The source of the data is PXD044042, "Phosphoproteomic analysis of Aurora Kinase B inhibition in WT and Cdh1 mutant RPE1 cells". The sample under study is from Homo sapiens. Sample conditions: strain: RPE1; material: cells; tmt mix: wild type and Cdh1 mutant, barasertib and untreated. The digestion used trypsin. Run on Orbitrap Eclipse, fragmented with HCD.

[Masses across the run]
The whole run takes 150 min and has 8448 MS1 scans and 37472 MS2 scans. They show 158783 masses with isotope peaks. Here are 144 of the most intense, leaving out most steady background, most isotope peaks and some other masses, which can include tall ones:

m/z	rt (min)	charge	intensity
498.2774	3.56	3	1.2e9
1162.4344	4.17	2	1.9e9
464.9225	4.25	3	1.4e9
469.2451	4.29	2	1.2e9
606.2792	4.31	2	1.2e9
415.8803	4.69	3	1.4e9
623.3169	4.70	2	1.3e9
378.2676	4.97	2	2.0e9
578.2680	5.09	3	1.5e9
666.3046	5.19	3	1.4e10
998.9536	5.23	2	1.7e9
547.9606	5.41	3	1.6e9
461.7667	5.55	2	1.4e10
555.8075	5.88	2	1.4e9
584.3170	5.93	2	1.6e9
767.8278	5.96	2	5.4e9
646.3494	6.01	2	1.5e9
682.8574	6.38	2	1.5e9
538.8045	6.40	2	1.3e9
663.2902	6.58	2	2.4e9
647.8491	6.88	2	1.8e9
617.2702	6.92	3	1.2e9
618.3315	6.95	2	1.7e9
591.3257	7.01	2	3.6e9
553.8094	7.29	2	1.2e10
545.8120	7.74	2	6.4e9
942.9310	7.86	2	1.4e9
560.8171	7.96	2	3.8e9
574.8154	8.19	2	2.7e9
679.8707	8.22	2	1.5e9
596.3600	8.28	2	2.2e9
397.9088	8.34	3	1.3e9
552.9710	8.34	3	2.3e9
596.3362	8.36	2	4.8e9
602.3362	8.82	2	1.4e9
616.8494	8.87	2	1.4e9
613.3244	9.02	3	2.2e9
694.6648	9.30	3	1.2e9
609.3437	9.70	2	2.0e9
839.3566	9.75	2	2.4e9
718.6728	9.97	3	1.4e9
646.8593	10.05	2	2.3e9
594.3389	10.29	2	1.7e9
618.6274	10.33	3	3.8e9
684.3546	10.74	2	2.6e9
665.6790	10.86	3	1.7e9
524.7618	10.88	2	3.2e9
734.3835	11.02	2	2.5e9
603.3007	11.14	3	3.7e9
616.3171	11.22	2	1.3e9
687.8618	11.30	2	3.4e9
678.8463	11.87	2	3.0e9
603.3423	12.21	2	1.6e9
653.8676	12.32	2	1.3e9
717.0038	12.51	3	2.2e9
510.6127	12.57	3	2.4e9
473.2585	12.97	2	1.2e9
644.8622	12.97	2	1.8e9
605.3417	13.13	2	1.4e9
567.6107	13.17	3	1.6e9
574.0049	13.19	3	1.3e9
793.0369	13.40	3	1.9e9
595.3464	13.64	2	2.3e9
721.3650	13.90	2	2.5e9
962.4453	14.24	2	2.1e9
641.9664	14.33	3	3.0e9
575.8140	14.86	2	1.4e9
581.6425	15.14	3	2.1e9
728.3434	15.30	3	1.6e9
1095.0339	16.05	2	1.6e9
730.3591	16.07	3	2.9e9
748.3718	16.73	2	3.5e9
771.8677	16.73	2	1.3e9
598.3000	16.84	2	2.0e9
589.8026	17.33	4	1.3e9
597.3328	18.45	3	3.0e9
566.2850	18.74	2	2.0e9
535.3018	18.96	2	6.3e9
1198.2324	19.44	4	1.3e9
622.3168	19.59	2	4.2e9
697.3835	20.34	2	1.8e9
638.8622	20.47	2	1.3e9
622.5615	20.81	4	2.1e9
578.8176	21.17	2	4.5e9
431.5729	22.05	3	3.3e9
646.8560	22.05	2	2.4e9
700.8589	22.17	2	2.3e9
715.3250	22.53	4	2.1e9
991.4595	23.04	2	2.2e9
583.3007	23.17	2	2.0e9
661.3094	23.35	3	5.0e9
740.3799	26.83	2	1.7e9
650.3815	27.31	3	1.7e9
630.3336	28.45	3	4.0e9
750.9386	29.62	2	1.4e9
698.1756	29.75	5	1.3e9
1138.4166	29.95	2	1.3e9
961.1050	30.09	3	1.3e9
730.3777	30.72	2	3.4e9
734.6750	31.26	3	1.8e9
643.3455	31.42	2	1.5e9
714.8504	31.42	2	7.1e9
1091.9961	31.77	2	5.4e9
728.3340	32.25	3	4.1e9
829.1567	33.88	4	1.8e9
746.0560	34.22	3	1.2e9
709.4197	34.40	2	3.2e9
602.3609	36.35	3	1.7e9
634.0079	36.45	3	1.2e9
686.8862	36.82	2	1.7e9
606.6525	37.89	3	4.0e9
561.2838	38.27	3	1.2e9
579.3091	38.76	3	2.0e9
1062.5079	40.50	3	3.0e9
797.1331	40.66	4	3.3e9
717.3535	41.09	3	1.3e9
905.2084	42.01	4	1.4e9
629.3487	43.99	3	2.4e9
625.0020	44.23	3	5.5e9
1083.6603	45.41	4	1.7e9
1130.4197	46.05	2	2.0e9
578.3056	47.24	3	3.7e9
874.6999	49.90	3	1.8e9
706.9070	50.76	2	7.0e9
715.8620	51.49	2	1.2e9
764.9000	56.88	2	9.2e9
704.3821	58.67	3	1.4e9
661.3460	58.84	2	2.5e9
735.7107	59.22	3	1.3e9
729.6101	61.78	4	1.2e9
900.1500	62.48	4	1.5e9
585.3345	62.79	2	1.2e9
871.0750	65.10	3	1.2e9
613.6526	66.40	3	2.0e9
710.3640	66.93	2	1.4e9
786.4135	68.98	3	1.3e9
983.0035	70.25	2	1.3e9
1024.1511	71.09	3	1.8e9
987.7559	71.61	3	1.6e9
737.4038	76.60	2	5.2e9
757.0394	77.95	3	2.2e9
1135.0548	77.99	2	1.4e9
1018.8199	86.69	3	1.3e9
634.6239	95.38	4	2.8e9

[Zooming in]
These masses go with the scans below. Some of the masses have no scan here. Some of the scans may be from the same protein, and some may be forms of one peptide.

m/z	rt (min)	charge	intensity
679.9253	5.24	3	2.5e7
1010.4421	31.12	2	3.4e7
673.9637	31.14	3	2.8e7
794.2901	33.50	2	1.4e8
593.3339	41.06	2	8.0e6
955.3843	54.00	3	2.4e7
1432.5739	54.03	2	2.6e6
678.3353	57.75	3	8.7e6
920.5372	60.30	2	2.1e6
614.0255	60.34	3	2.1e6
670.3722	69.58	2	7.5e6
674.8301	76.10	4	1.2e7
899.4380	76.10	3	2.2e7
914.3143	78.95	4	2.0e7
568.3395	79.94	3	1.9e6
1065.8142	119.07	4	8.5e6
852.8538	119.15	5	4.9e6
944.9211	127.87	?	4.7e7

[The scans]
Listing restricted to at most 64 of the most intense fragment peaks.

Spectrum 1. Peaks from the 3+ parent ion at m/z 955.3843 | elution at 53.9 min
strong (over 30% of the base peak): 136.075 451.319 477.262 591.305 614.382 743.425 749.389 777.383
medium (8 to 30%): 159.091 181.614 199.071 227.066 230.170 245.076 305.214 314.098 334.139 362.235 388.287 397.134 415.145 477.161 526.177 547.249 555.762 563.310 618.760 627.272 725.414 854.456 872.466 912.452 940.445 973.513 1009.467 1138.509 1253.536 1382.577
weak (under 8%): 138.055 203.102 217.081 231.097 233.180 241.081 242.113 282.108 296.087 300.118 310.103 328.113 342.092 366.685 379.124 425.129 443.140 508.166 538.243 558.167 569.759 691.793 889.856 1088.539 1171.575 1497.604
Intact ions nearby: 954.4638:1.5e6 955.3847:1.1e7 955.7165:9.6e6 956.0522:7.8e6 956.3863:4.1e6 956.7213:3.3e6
Sequence: (+304.21)-GDNWYS(+79.97)EDEDT(+79.97)DTEEYK(+304.21) (prob. 0.99)
Source protein: Chaperone Ric-8B (RIC8B, Q9NVN3)
Peak assignments:
- 136.075: imm Y
- 159.091: imm W
- 199.071: internal DT-H2O
- 203.102: internal TE-CO
- 217.081: internal DT
- 227.066: internal ED-H2O
- 231.097: internal TE
- 245.076: internal ED
- 305.214: tag ion
- 362.235: b1+
- 451.319: y1+
- 477.262: b2+
- 563.310: a3+
- 591.305: b3+
- 614.382: y2+
- 725.414: y3-H2O+
- 743.425: y3+
- 749.389: a4+
- 777.383: b4+
- 854.456: y4-H2O+
- 872.466: y4+
- 912.452: a5+
- 940.445: b5+
- 973.513: y5+
- 1009.467: b6-H3PO4+
- 1088.539: y6+
- 1138.509: b7-H3PO4+
- 1171.575: y7-H3PO4+
- 1253.536: b8-H3PO4+
- 1382.577: b9-H3PO4+
- 1497.604: b10-H3PO4+

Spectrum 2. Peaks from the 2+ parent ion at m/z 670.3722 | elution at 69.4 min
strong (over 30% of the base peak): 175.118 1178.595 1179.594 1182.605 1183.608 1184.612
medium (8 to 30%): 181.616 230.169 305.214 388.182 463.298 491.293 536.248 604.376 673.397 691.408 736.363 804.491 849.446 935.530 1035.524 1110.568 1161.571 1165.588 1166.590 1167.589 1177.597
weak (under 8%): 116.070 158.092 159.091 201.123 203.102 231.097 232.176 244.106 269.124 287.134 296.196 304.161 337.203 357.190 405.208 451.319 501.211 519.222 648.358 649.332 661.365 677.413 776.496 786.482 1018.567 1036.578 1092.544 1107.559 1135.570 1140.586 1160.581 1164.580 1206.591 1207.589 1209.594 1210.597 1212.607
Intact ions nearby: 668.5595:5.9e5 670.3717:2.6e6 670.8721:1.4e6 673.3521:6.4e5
Sequence: (+304.21)-WISIMTER (prob. 0.99)
Source protein: Annexin A2 (ANXA2, P07355) (or a close relative)
Peak assignments:
- 158.092: y1-NH3+
- 159.091: imm W
- 175.118: y1+
- 287.134: y2-NH3+
- 304.161: y2+
- 305.214: tag ion
- 388.182: y3-NH3+
- 405.208: y3+
- 463.298: a1+
- 491.293: b1+
- 519.222: y4-NH3+
- 536.248: y4+
- 604.376: b2+
- 649.332: y5+
- 661.365: p-H2O++
- 673.397: b3-H2O+
- 691.408: b3+
- 736.363: y6+
- 776.496: a4+
- 786.482: b4-H2O+
- 804.491: b4+
- 849.446: y7+
- 935.530: b5+
- 1018.567: b6-H2O+
- 1036.578: b6+

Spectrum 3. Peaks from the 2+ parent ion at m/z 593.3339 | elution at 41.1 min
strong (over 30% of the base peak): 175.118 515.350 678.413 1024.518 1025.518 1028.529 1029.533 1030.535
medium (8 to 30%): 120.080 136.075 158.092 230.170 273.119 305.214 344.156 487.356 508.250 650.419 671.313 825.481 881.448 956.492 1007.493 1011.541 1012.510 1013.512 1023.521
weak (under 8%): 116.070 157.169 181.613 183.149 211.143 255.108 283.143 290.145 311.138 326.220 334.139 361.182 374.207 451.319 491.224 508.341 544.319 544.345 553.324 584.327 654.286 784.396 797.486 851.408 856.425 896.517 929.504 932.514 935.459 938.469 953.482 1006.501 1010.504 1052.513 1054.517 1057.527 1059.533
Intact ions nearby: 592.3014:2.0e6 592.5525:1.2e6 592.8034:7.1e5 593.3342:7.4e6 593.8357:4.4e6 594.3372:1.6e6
Sequence: (+304.21)-PLYFADR (prob. 0.99)
Source protein: Annexin A2 (ANXA2, P07355)
Peak assignments:
- 120.080: imm F
- 136.075: imm Y
- 158.092: y1-NH3+
- 175.118: y1+
- 273.119: y2-NH3+
- 290.145: y2+
- 305.214: tag ion
- 334.139: internal FAD
- 344.156: y3-NH3+
- 361.182: y3+
- 487.356: a2+
- 491.224: y4-NH3+
- 508.250: y4+
- 515.350: b2+
- 584.327: p-H2O++
- 650.419: a3+
- 654.286: y5-NH3+
- 671.313: y5+
- 678.413: b3+
- 784.396: y6+
- 797.486: a4+
- 825.481: b4+
- 896.517: b5+
- 1011.541: b6+

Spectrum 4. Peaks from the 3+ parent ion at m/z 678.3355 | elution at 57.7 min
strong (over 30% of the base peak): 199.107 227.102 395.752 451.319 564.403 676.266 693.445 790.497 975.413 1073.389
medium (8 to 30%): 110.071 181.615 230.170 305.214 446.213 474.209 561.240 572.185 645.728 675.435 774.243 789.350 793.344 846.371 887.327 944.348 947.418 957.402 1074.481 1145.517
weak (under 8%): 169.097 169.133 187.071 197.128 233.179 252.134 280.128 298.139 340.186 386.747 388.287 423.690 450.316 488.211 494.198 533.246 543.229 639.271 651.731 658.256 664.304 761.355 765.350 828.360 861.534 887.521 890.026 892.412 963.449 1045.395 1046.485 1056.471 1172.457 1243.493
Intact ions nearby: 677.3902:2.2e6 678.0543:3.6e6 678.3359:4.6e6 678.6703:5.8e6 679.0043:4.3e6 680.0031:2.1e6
Sequence: (+42.01)-AS(+79.97)PGHSDLGEVAPEIK(+304.21) (prob. 0.98)
Source protein: Isoform 2 of Up-regulator of cell proliferation (URGCP, Q8TCY9-2)
Peak assignments:
- 110.071: imm H
- 169.097: internal AP
- 187.071: internal GE
- 199.107: internal PE-CO
- 227.102: internal PE
- 280.128: b3-H3PO4+
- 298.139: internal APE
- 305.214: tag ion
- 340.186: internal PEI
- 386.747: y4-H2O++
- 395.752: y4++
- 423.690: b9-H3PO4++
- 451.319: y1+
- 474.209: b5-H3PO4+
- 488.211: b10-H3PO4++
- 494.198: internal PGHSD
- 561.240: b6-H3PO4+
- 564.403: y2+
- 572.185: b5+
- 675.435: y3-H2O+
- 676.266: b7-H3PO4+
- 693.445: y3+
- 774.243: b7+
- 789.350: b8-H3PO4+
- 790.497: y4+
- 846.371: b9-H3PO4+
- 861.534: y5+
- 887.327: b8+
- 944.348: b9+
- 975.413: b10-H3PO4+
- 1045.395: a10+
- 1073.389: b10+
- 1074.481: b11-H3PO4+
- 1145.517: b12-H3PO4+
- 1172.457: b11+
- 1243.493: b12+

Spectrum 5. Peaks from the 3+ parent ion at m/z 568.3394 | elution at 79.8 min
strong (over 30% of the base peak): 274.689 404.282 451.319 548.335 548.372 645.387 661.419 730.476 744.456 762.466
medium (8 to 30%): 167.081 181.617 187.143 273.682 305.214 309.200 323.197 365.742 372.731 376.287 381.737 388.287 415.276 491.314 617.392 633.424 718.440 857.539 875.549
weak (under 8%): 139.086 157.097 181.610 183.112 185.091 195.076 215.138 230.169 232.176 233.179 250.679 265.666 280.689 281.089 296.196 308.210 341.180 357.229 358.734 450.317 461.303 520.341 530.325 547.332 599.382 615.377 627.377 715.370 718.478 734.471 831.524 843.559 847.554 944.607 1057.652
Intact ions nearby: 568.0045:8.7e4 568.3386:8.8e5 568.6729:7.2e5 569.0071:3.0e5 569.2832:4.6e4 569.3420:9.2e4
Sequence: (+304.21)-VSGITLLS(+79.97)PK(+304.21) (prob. 0.99)
Source protein: Cilia- and flagella-associated protein 97 (CFAP97, Q9P2B7)
Peak assignments:
- 187.143: internal IT-CO
- 215.138: internal IT
- 274.689: y2++
- 281.089: internal LS(+79.97)
- 305.214: tag ion
- 309.200: y3-H3PO4++
- 365.742: y4-H3PO4++
- 376.287: a1+
- 404.282: b1+
- 451.319: y1+
- 491.314: b2+
- 520.341: a3+
- 530.325: b3-H2O+
- 548.335: b3+
- 548.372: y2+
- 617.392: y3-H3PO4+
- 633.424: a4+
- 661.419: b4+
- 715.370: y3+
- 730.476: y4-H3PO4+
- 734.471: a5+
- 744.456: b5-H2O+
- 762.466: b5+
- 843.559: y5-H3PO4+
- 847.554: a6+
- 857.539: b6-H2O+
- 875.549: b6+
- 944.607: y6-H3PO4+
- 1057.652: b8-H3PO4+

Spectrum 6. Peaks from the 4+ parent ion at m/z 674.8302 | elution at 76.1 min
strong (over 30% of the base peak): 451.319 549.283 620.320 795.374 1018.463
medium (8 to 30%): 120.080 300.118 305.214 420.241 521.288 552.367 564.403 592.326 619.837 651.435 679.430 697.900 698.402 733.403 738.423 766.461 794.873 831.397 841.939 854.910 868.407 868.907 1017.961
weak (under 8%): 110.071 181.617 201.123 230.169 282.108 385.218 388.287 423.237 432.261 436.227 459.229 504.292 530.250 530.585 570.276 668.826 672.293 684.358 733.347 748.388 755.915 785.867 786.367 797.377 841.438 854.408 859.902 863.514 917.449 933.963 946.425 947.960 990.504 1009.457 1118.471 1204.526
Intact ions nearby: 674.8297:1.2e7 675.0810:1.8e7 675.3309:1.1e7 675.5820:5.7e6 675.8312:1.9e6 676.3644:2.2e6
Sequence: (+304.21)-DEALS(+79.97)DGDDLRDFPSDLK(+304.21) (prob. 0.99)
Source protein: DNA repair protein complementing XP-C cells (XPC, Q01831)
Peak assignments:
- 120.080: imm F
- 282.108: internal PSD-H2O
- 300.118: internal PSD
- 305.214: tag ion
- 385.218: internal DLR
- 420.241: b1+
- 432.261: y5++
- 451.319: y1+
- 521.288: a2+
- 549.283: b2+
- 564.403: y2+
- 592.326: a3+
- 620.320: b3+
- 679.430: y3+
- 697.900: y9++
- 698.402: y9++ 13C
- 733.403: b4+
- 766.461: y4+
- 794.873: b12-H3PO4++
- 795.374: b12-H3PO4++ 13C
- 841.438: y12++
- 841.939: y12++ 13C
- 863.514: y5+
- 868.407: b13-H3PO4++
- 868.907: b13-H3PO4++ 13C
- 917.449: b6-H3PO4+
- 1017.961: b16-H3PO4++
- 1204.526: b9-H3PO4+

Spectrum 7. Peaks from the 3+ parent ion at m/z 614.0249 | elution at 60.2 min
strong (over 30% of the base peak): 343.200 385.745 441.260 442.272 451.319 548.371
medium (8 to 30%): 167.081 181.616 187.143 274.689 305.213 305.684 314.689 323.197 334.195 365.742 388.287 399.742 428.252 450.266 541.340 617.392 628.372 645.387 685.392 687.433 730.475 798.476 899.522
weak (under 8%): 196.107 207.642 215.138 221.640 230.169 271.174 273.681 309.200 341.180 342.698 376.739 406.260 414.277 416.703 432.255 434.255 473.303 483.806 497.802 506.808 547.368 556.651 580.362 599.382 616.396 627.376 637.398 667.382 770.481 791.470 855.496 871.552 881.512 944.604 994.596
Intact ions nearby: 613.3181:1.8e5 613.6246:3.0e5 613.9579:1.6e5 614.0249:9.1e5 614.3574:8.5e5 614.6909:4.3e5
Relative to scan 5, this peptide measures about 137.06 Da heavier. The peaks in common include scan 5's y1+, y2+ and y2++. Moved by the same mass: scan 5's b1+ to 541.340 (b2+ here), b2+ to 628.372 (b3+ here), b3+ to 685.392 (b4+ here), b4+ to 798.476 (b5+ here), b5+ to 899.522 (b6+ here).
Sequence: (+304.21)-HVSGITLLS(+79.97)PK(+304.21) (prob. 0.99)
Source protein: Cilia- and flagella-associated protein 97 (CFAP97, Q9P2B7)
Peak assignments:
- 187.143: internal IT-CO
- 215.138: internal IT
- 221.640: b1++
- 271.174: b2++
- 274.689: y2++
- 305.213: tag ion
- 305.684: b3-H2O++
- 309.200: y3-H3PO4++
- 314.689: b3++
- 334.195: b4-H2O++
- 343.200: b4++
- 365.742: y4-H3PO4++
- 399.742: b5++
- 414.277: a1+
- 441.260: b6-H2O++
- 442.272: b1+
- 450.266: b6++
- 451.319: y1+
- 497.802: b7-H2O++
- 506.808: b7++
- 541.340: b2+
- 548.371: y2+
- 617.392: y3-H3PO4+
- 628.372: b3+
- 667.382: b4-H2O+
- 685.392: b4+
- 730.475: y4-H3PO4+
- 770.481: a5+
- 798.476: b5+
- 881.512: b6-H2O+
- 899.522: b6+
- 944.604: y6-H3PO4+
- 994.596: b7-H2O+

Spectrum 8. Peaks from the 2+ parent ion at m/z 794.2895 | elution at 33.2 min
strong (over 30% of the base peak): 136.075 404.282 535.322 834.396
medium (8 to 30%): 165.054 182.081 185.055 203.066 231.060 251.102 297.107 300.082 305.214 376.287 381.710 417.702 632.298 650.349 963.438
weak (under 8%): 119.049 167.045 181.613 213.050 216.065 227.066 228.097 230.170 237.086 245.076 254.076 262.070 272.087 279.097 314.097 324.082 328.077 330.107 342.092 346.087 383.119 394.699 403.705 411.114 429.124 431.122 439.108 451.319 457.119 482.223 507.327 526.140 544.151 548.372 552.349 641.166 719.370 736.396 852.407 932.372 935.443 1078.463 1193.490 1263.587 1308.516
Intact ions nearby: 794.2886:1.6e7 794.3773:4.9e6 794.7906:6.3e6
Sequence: (+304.21)-VMDS(+79.97)DEDDDY (prob. 0.99)
Source protein: Programmed cell death protein 5 (PDCD5, O14737)
Peak assignments:
- 136.075: imm Y
- 182.081: y1+
- 203.066: internal DD-CO
- 227.066: internal DE-H2O
- 231.060: internal DD
- 245.076: internal DE
- 279.097: y2-H2O+
- 297.107: y2+
- 305.214: tag ion
- 346.087: internal DDD
- 376.287: a1+
- 404.282: b1+
- 507.327: a2+
- 535.322: b2+
- 650.349: b3+
- 719.370: b4-H3PO4+
- 834.396: b5-H3PO4+
- 932.372: b5+
- 963.438: b6-H3PO4+
- 1078.463: b7-H3PO4+
- 1193.490: b8-H3PO4+
- 1308.516: b9-H3PO4+

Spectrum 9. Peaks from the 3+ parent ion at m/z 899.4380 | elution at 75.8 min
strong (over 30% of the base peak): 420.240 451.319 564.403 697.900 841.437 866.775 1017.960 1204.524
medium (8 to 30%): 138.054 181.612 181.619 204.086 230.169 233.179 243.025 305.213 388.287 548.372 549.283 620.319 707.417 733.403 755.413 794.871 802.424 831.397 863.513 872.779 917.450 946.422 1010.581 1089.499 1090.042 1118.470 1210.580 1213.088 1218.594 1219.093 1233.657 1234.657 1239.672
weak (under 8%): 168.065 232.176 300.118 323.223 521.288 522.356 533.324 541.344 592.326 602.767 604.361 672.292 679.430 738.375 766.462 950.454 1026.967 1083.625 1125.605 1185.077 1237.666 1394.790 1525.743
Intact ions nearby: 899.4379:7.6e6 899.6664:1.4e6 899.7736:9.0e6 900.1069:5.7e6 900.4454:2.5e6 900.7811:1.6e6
The same neutral mass as scan 6, in a different charge state and at about the same time. Shared peaks include that scan's b4+, y1+, y2+, y3+, y4+, y5+, y9++ and y12++.
Sequence: (+304.21)-DEALS(+79.97)DGDDLRDFPSDLK(+304.21) (prob. 0.99)
Source protein: DNA repair protein complementing XP-C cells (XPC, Q01831)
Peak assignments:
- 300.118: internal PSD
- 305.213: tag ion
- 420.240: b1+
- 451.319: y1+
- 521.288: a2+
- 549.283: b2+
- 564.403: y2+
- 592.326: a3+
- 620.319: b3+
- 679.430: y3+
- 697.900: y9++
- 733.403: b4+
- 755.413: y10++
- 766.462: y4+
- 794.871: b12-H3PO4++
- 802.424: b5-H3PO4+
- 841.437: y12++
- 863.513: y5+
- 866.775: p-H3PO4+++
- 917.450: b6-H3PO4+
- 1010.581: y6+
- 1017.960: b16-H3PO4++
- 1089.499: b8-H3PO4+
- 1090.042: y17-H3PO4++
- 1125.605: y7+
- 1204.524: b9-H3PO4+
- 1394.790: y9+

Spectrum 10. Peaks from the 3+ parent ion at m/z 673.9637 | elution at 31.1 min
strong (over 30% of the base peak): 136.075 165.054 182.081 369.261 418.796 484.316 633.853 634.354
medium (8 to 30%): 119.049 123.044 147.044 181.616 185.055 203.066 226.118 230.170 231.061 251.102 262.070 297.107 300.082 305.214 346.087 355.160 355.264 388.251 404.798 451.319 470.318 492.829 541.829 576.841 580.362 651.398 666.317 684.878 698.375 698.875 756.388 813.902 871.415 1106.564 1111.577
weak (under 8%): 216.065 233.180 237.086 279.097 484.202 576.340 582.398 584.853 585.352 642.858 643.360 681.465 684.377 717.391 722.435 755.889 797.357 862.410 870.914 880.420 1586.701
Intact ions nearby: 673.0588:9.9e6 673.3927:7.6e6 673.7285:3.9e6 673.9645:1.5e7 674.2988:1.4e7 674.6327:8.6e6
Sequence: (+304.21)-K(+304.21)VMDS(+79.97)DEDDDY (prob. 0.99)
Source protein: Programmed cell death protein 5 (PDCD5, O14737)
Peak assignments:
- 136.075: imm Y
- 182.081: y1+
- 203.066: internal DD-CO
- 231.061: internal DD
- 279.097: y2-H2O+
- 297.107: y2+
- 305.214: tag ion
- 346.087: internal DDD
- 369.261: b1++
- 418.796: b2++
- 484.316: b3++
- 541.829: b4++
- 576.340: b5-H3PO4++
- 576.841: b5-H3PO4++ 13C
- 633.853: b6-H3PO4++
- 634.354: b6-H3PO4++ 13C
- 698.375: b7-H3PO4++
- 755.889: b8-H3PO4++
- 870.914: b10-H3PO4++

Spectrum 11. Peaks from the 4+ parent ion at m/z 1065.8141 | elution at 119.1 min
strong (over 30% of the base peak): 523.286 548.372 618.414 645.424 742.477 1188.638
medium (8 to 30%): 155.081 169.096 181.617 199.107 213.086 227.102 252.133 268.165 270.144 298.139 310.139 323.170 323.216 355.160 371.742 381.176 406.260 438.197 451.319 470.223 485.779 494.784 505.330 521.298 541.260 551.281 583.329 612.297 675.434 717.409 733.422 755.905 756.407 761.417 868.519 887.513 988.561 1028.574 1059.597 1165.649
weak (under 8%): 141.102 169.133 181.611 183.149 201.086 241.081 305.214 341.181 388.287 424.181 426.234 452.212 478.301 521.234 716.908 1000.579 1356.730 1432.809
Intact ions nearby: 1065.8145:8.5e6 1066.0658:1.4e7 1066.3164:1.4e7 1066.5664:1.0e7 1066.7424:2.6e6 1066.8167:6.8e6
Sequence: (+304.21)-TVLGPDTAEPATAEAAVAPPDAGLPLPGLPAEGS(+79.97)PPPK(+304.21) (prob. 0.90)
Source protein: A-kinase anchor protein 1, mitochondrial (AKAP1, Q92667)
Peak assignments:
- 141.102: internal PA-CO
- 155.081: internal GP
- 169.096: internal PA
- 199.107: internal EP-CO
- 201.086: internal AE
- 213.086: internal PD
- 227.102: internal EP
- 252.133: internal PAT-H2O
- 268.165: internal LGP
- 270.144: internal PAT
- 298.139: internal AEP
- 305.214: tag ion
- 310.139: internal PPD
- 323.216: y3++
- 341.181: internal PATA
- 355.160: internal PAEG
- 371.742: y4++
- 381.176: internal APPD
- 406.260: b1+
- 438.197: internal PPDAG
- 451.319: y1+
- 470.223: internal PATAE
- 478.301: internal PLPGL
- 505.330: b2+
- 541.260: internal PATAEA
- 548.372: y2+
- 551.281: internal PPDAGL
- 583.329: y9-H3PO4++
- 618.414: b3+
- 645.424: y3+
- 675.434: b4+
- 716.908: y12-H3PO4++
- 717.409: y12-H3PO4++ 13C
- 742.477: y4+
- 868.519: y6-H3PO4+
- 887.513: b6+
- 988.561: b7+
- 1059.597: b8+
- 1165.649: y9-H3PO4+
- 1188.638: b9+
- 1356.730: b11+
- 1432.809: y12-H3PO4+

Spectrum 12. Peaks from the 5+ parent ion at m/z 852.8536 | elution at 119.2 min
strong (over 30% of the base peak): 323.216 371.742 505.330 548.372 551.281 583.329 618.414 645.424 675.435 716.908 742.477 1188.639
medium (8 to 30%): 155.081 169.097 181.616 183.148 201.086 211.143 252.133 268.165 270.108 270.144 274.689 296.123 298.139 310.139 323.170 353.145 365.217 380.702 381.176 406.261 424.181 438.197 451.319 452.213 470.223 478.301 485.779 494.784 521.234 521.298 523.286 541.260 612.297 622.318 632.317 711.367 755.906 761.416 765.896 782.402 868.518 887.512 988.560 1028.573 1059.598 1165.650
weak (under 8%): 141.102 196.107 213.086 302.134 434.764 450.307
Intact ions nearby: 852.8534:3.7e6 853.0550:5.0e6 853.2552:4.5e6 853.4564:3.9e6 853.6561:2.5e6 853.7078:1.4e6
Same neutral mass as scan 11, at another charge and at about the same time. Recurring here: that scan's b8+, b9+, y1+, y2+, y3+, y3++, y4+ and y4++.
Sequence: (+304.21)-TVLGPDTAEPATAEAAVAPPDAGLPLPGLPAEGS(+79.97)PPPK(+304.21) (prob. 0.90)
Source protein: A-kinase anchor protein 1, mitochondrial (AKAP1, Q92667)
Peak assignments:
- 141.102: internal PA-CO
- 155.081: internal GP
- 169.097: internal PA
- 183.148: internal LP-CO
- 201.086: internal AE
- 211.143: internal LP
- 213.086: internal PD
- 252.133: internal PAT-H2O
- 268.165: internal LGP
- 270.108: internal GPD
- 270.144: internal PAT
- 274.689: y2++
- 298.139: internal AEP
- 302.134: internal TAE
- 310.139: internal PPD
- 323.216: y3++
- 365.217: internal VAPP
- 371.742: y4++
- 381.176: internal APPD
- 406.261: b1+
- 434.764: y6-H3PO4++
- 438.197: internal PPDAG
- 451.319: y1+
- 470.223: internal PATAE
- 478.301: internal PLPGL
- 505.330: b2+
- 541.260: internal PATAEA
- 548.372: y2+
- 551.281: internal PPDAGL
- 583.329: y9-H3PO4++
- 618.414: b3+
- 632.317: y9++
- 645.424: y3+
- 675.435: b4+
- 716.908: y12-H3PO4++
- 742.477: y4+
- 765.896: y12++
- 868.518: y6-H3PO4+
- 887.512: b6+
- 988.560: b7+
- 1059.598: b8+
- 1165.650: y9-H3PO4+
- 1188.639: b9+

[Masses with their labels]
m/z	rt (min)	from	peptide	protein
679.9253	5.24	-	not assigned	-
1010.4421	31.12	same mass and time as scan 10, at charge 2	(+304.21)-K(+304.21)VMDS(+79.97)DEDDDY	PDCD5
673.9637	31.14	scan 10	(+304.21)-K(+304.21)VMDS(+79.97)DEDDDY	PDCD5
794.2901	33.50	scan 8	(+304.21)-VMDS(+79.97)DEDDDY	PDCD5
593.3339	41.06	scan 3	(+304.21)-PLYFADR	ANXA2
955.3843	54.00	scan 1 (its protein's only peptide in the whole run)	(+304.21)-GDNWYS(+79.97)EDEDT(+79.97)DTEEYK(+304.21)	RIC8B (rests on one peptide)
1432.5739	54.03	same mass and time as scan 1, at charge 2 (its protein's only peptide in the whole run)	(+304.21)-GDNWYS(+79.97)EDEDT(+79.97)DTEEYK(+304.21)	RIC8B (rests on one peptide)
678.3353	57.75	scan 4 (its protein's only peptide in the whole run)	(+42.01)-AS(+79.97)PGHSDLGEVAPEIK(+304.21)	URGCP (rests on one peptide)
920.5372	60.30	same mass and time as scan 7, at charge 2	(+304.21)-HVSGITLLS(+79.97)PK(+304.21)	CFAP97
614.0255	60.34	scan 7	(+304.21)-HVSGITLLS(+79.97)PK(+304.21)	CFAP97
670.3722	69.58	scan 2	(+304.21)-WISIMTER	ANXA2 (or a close relative)
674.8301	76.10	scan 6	(+304.21)-DEALS(+79.97)DGDDLRDFPSDLK(+304.21)	XPC
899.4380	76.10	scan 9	(+304.21)-DEALS(+79.97)DGDDLRDFPSDLK(+304.21)	XPC
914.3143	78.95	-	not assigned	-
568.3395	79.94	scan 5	(+304.21)-VSGITLLS(+79.97)PK(+304.21)	CFAP97
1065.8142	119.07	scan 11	(+304.21)-TVLGPDTAEPATAEAAVAPPDAGLPLPGLPAEGS(+79.97)PPPK(+304.21)	AKAP1
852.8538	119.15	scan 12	(+304.21)-TVLGPDTAEPATAEAAVAPPDAGLPLPGLPAEGS(+79.97)PPPK(+304.21)	AKAP1
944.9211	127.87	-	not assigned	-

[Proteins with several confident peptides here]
- Scans 2 and 3: 2 peptides of Annexin A2 (ANXA2, P07355). These scans cover residues 213-220 and 267-273 of its 339 residues. 1 of the peptides could also come from a close relative.
- Scans 5 and 7: 2 peptides of Cilia- and flagella-associated protein 97 (CFAP97, Q9P2B7). These scans cover residues 210-220 of its 532 residues.
- Scans 8 and 10: 2 peptides of Programmed cell death protein 5 (PDCD5, O14737). These scans cover residues 115-125 of its 125 residues.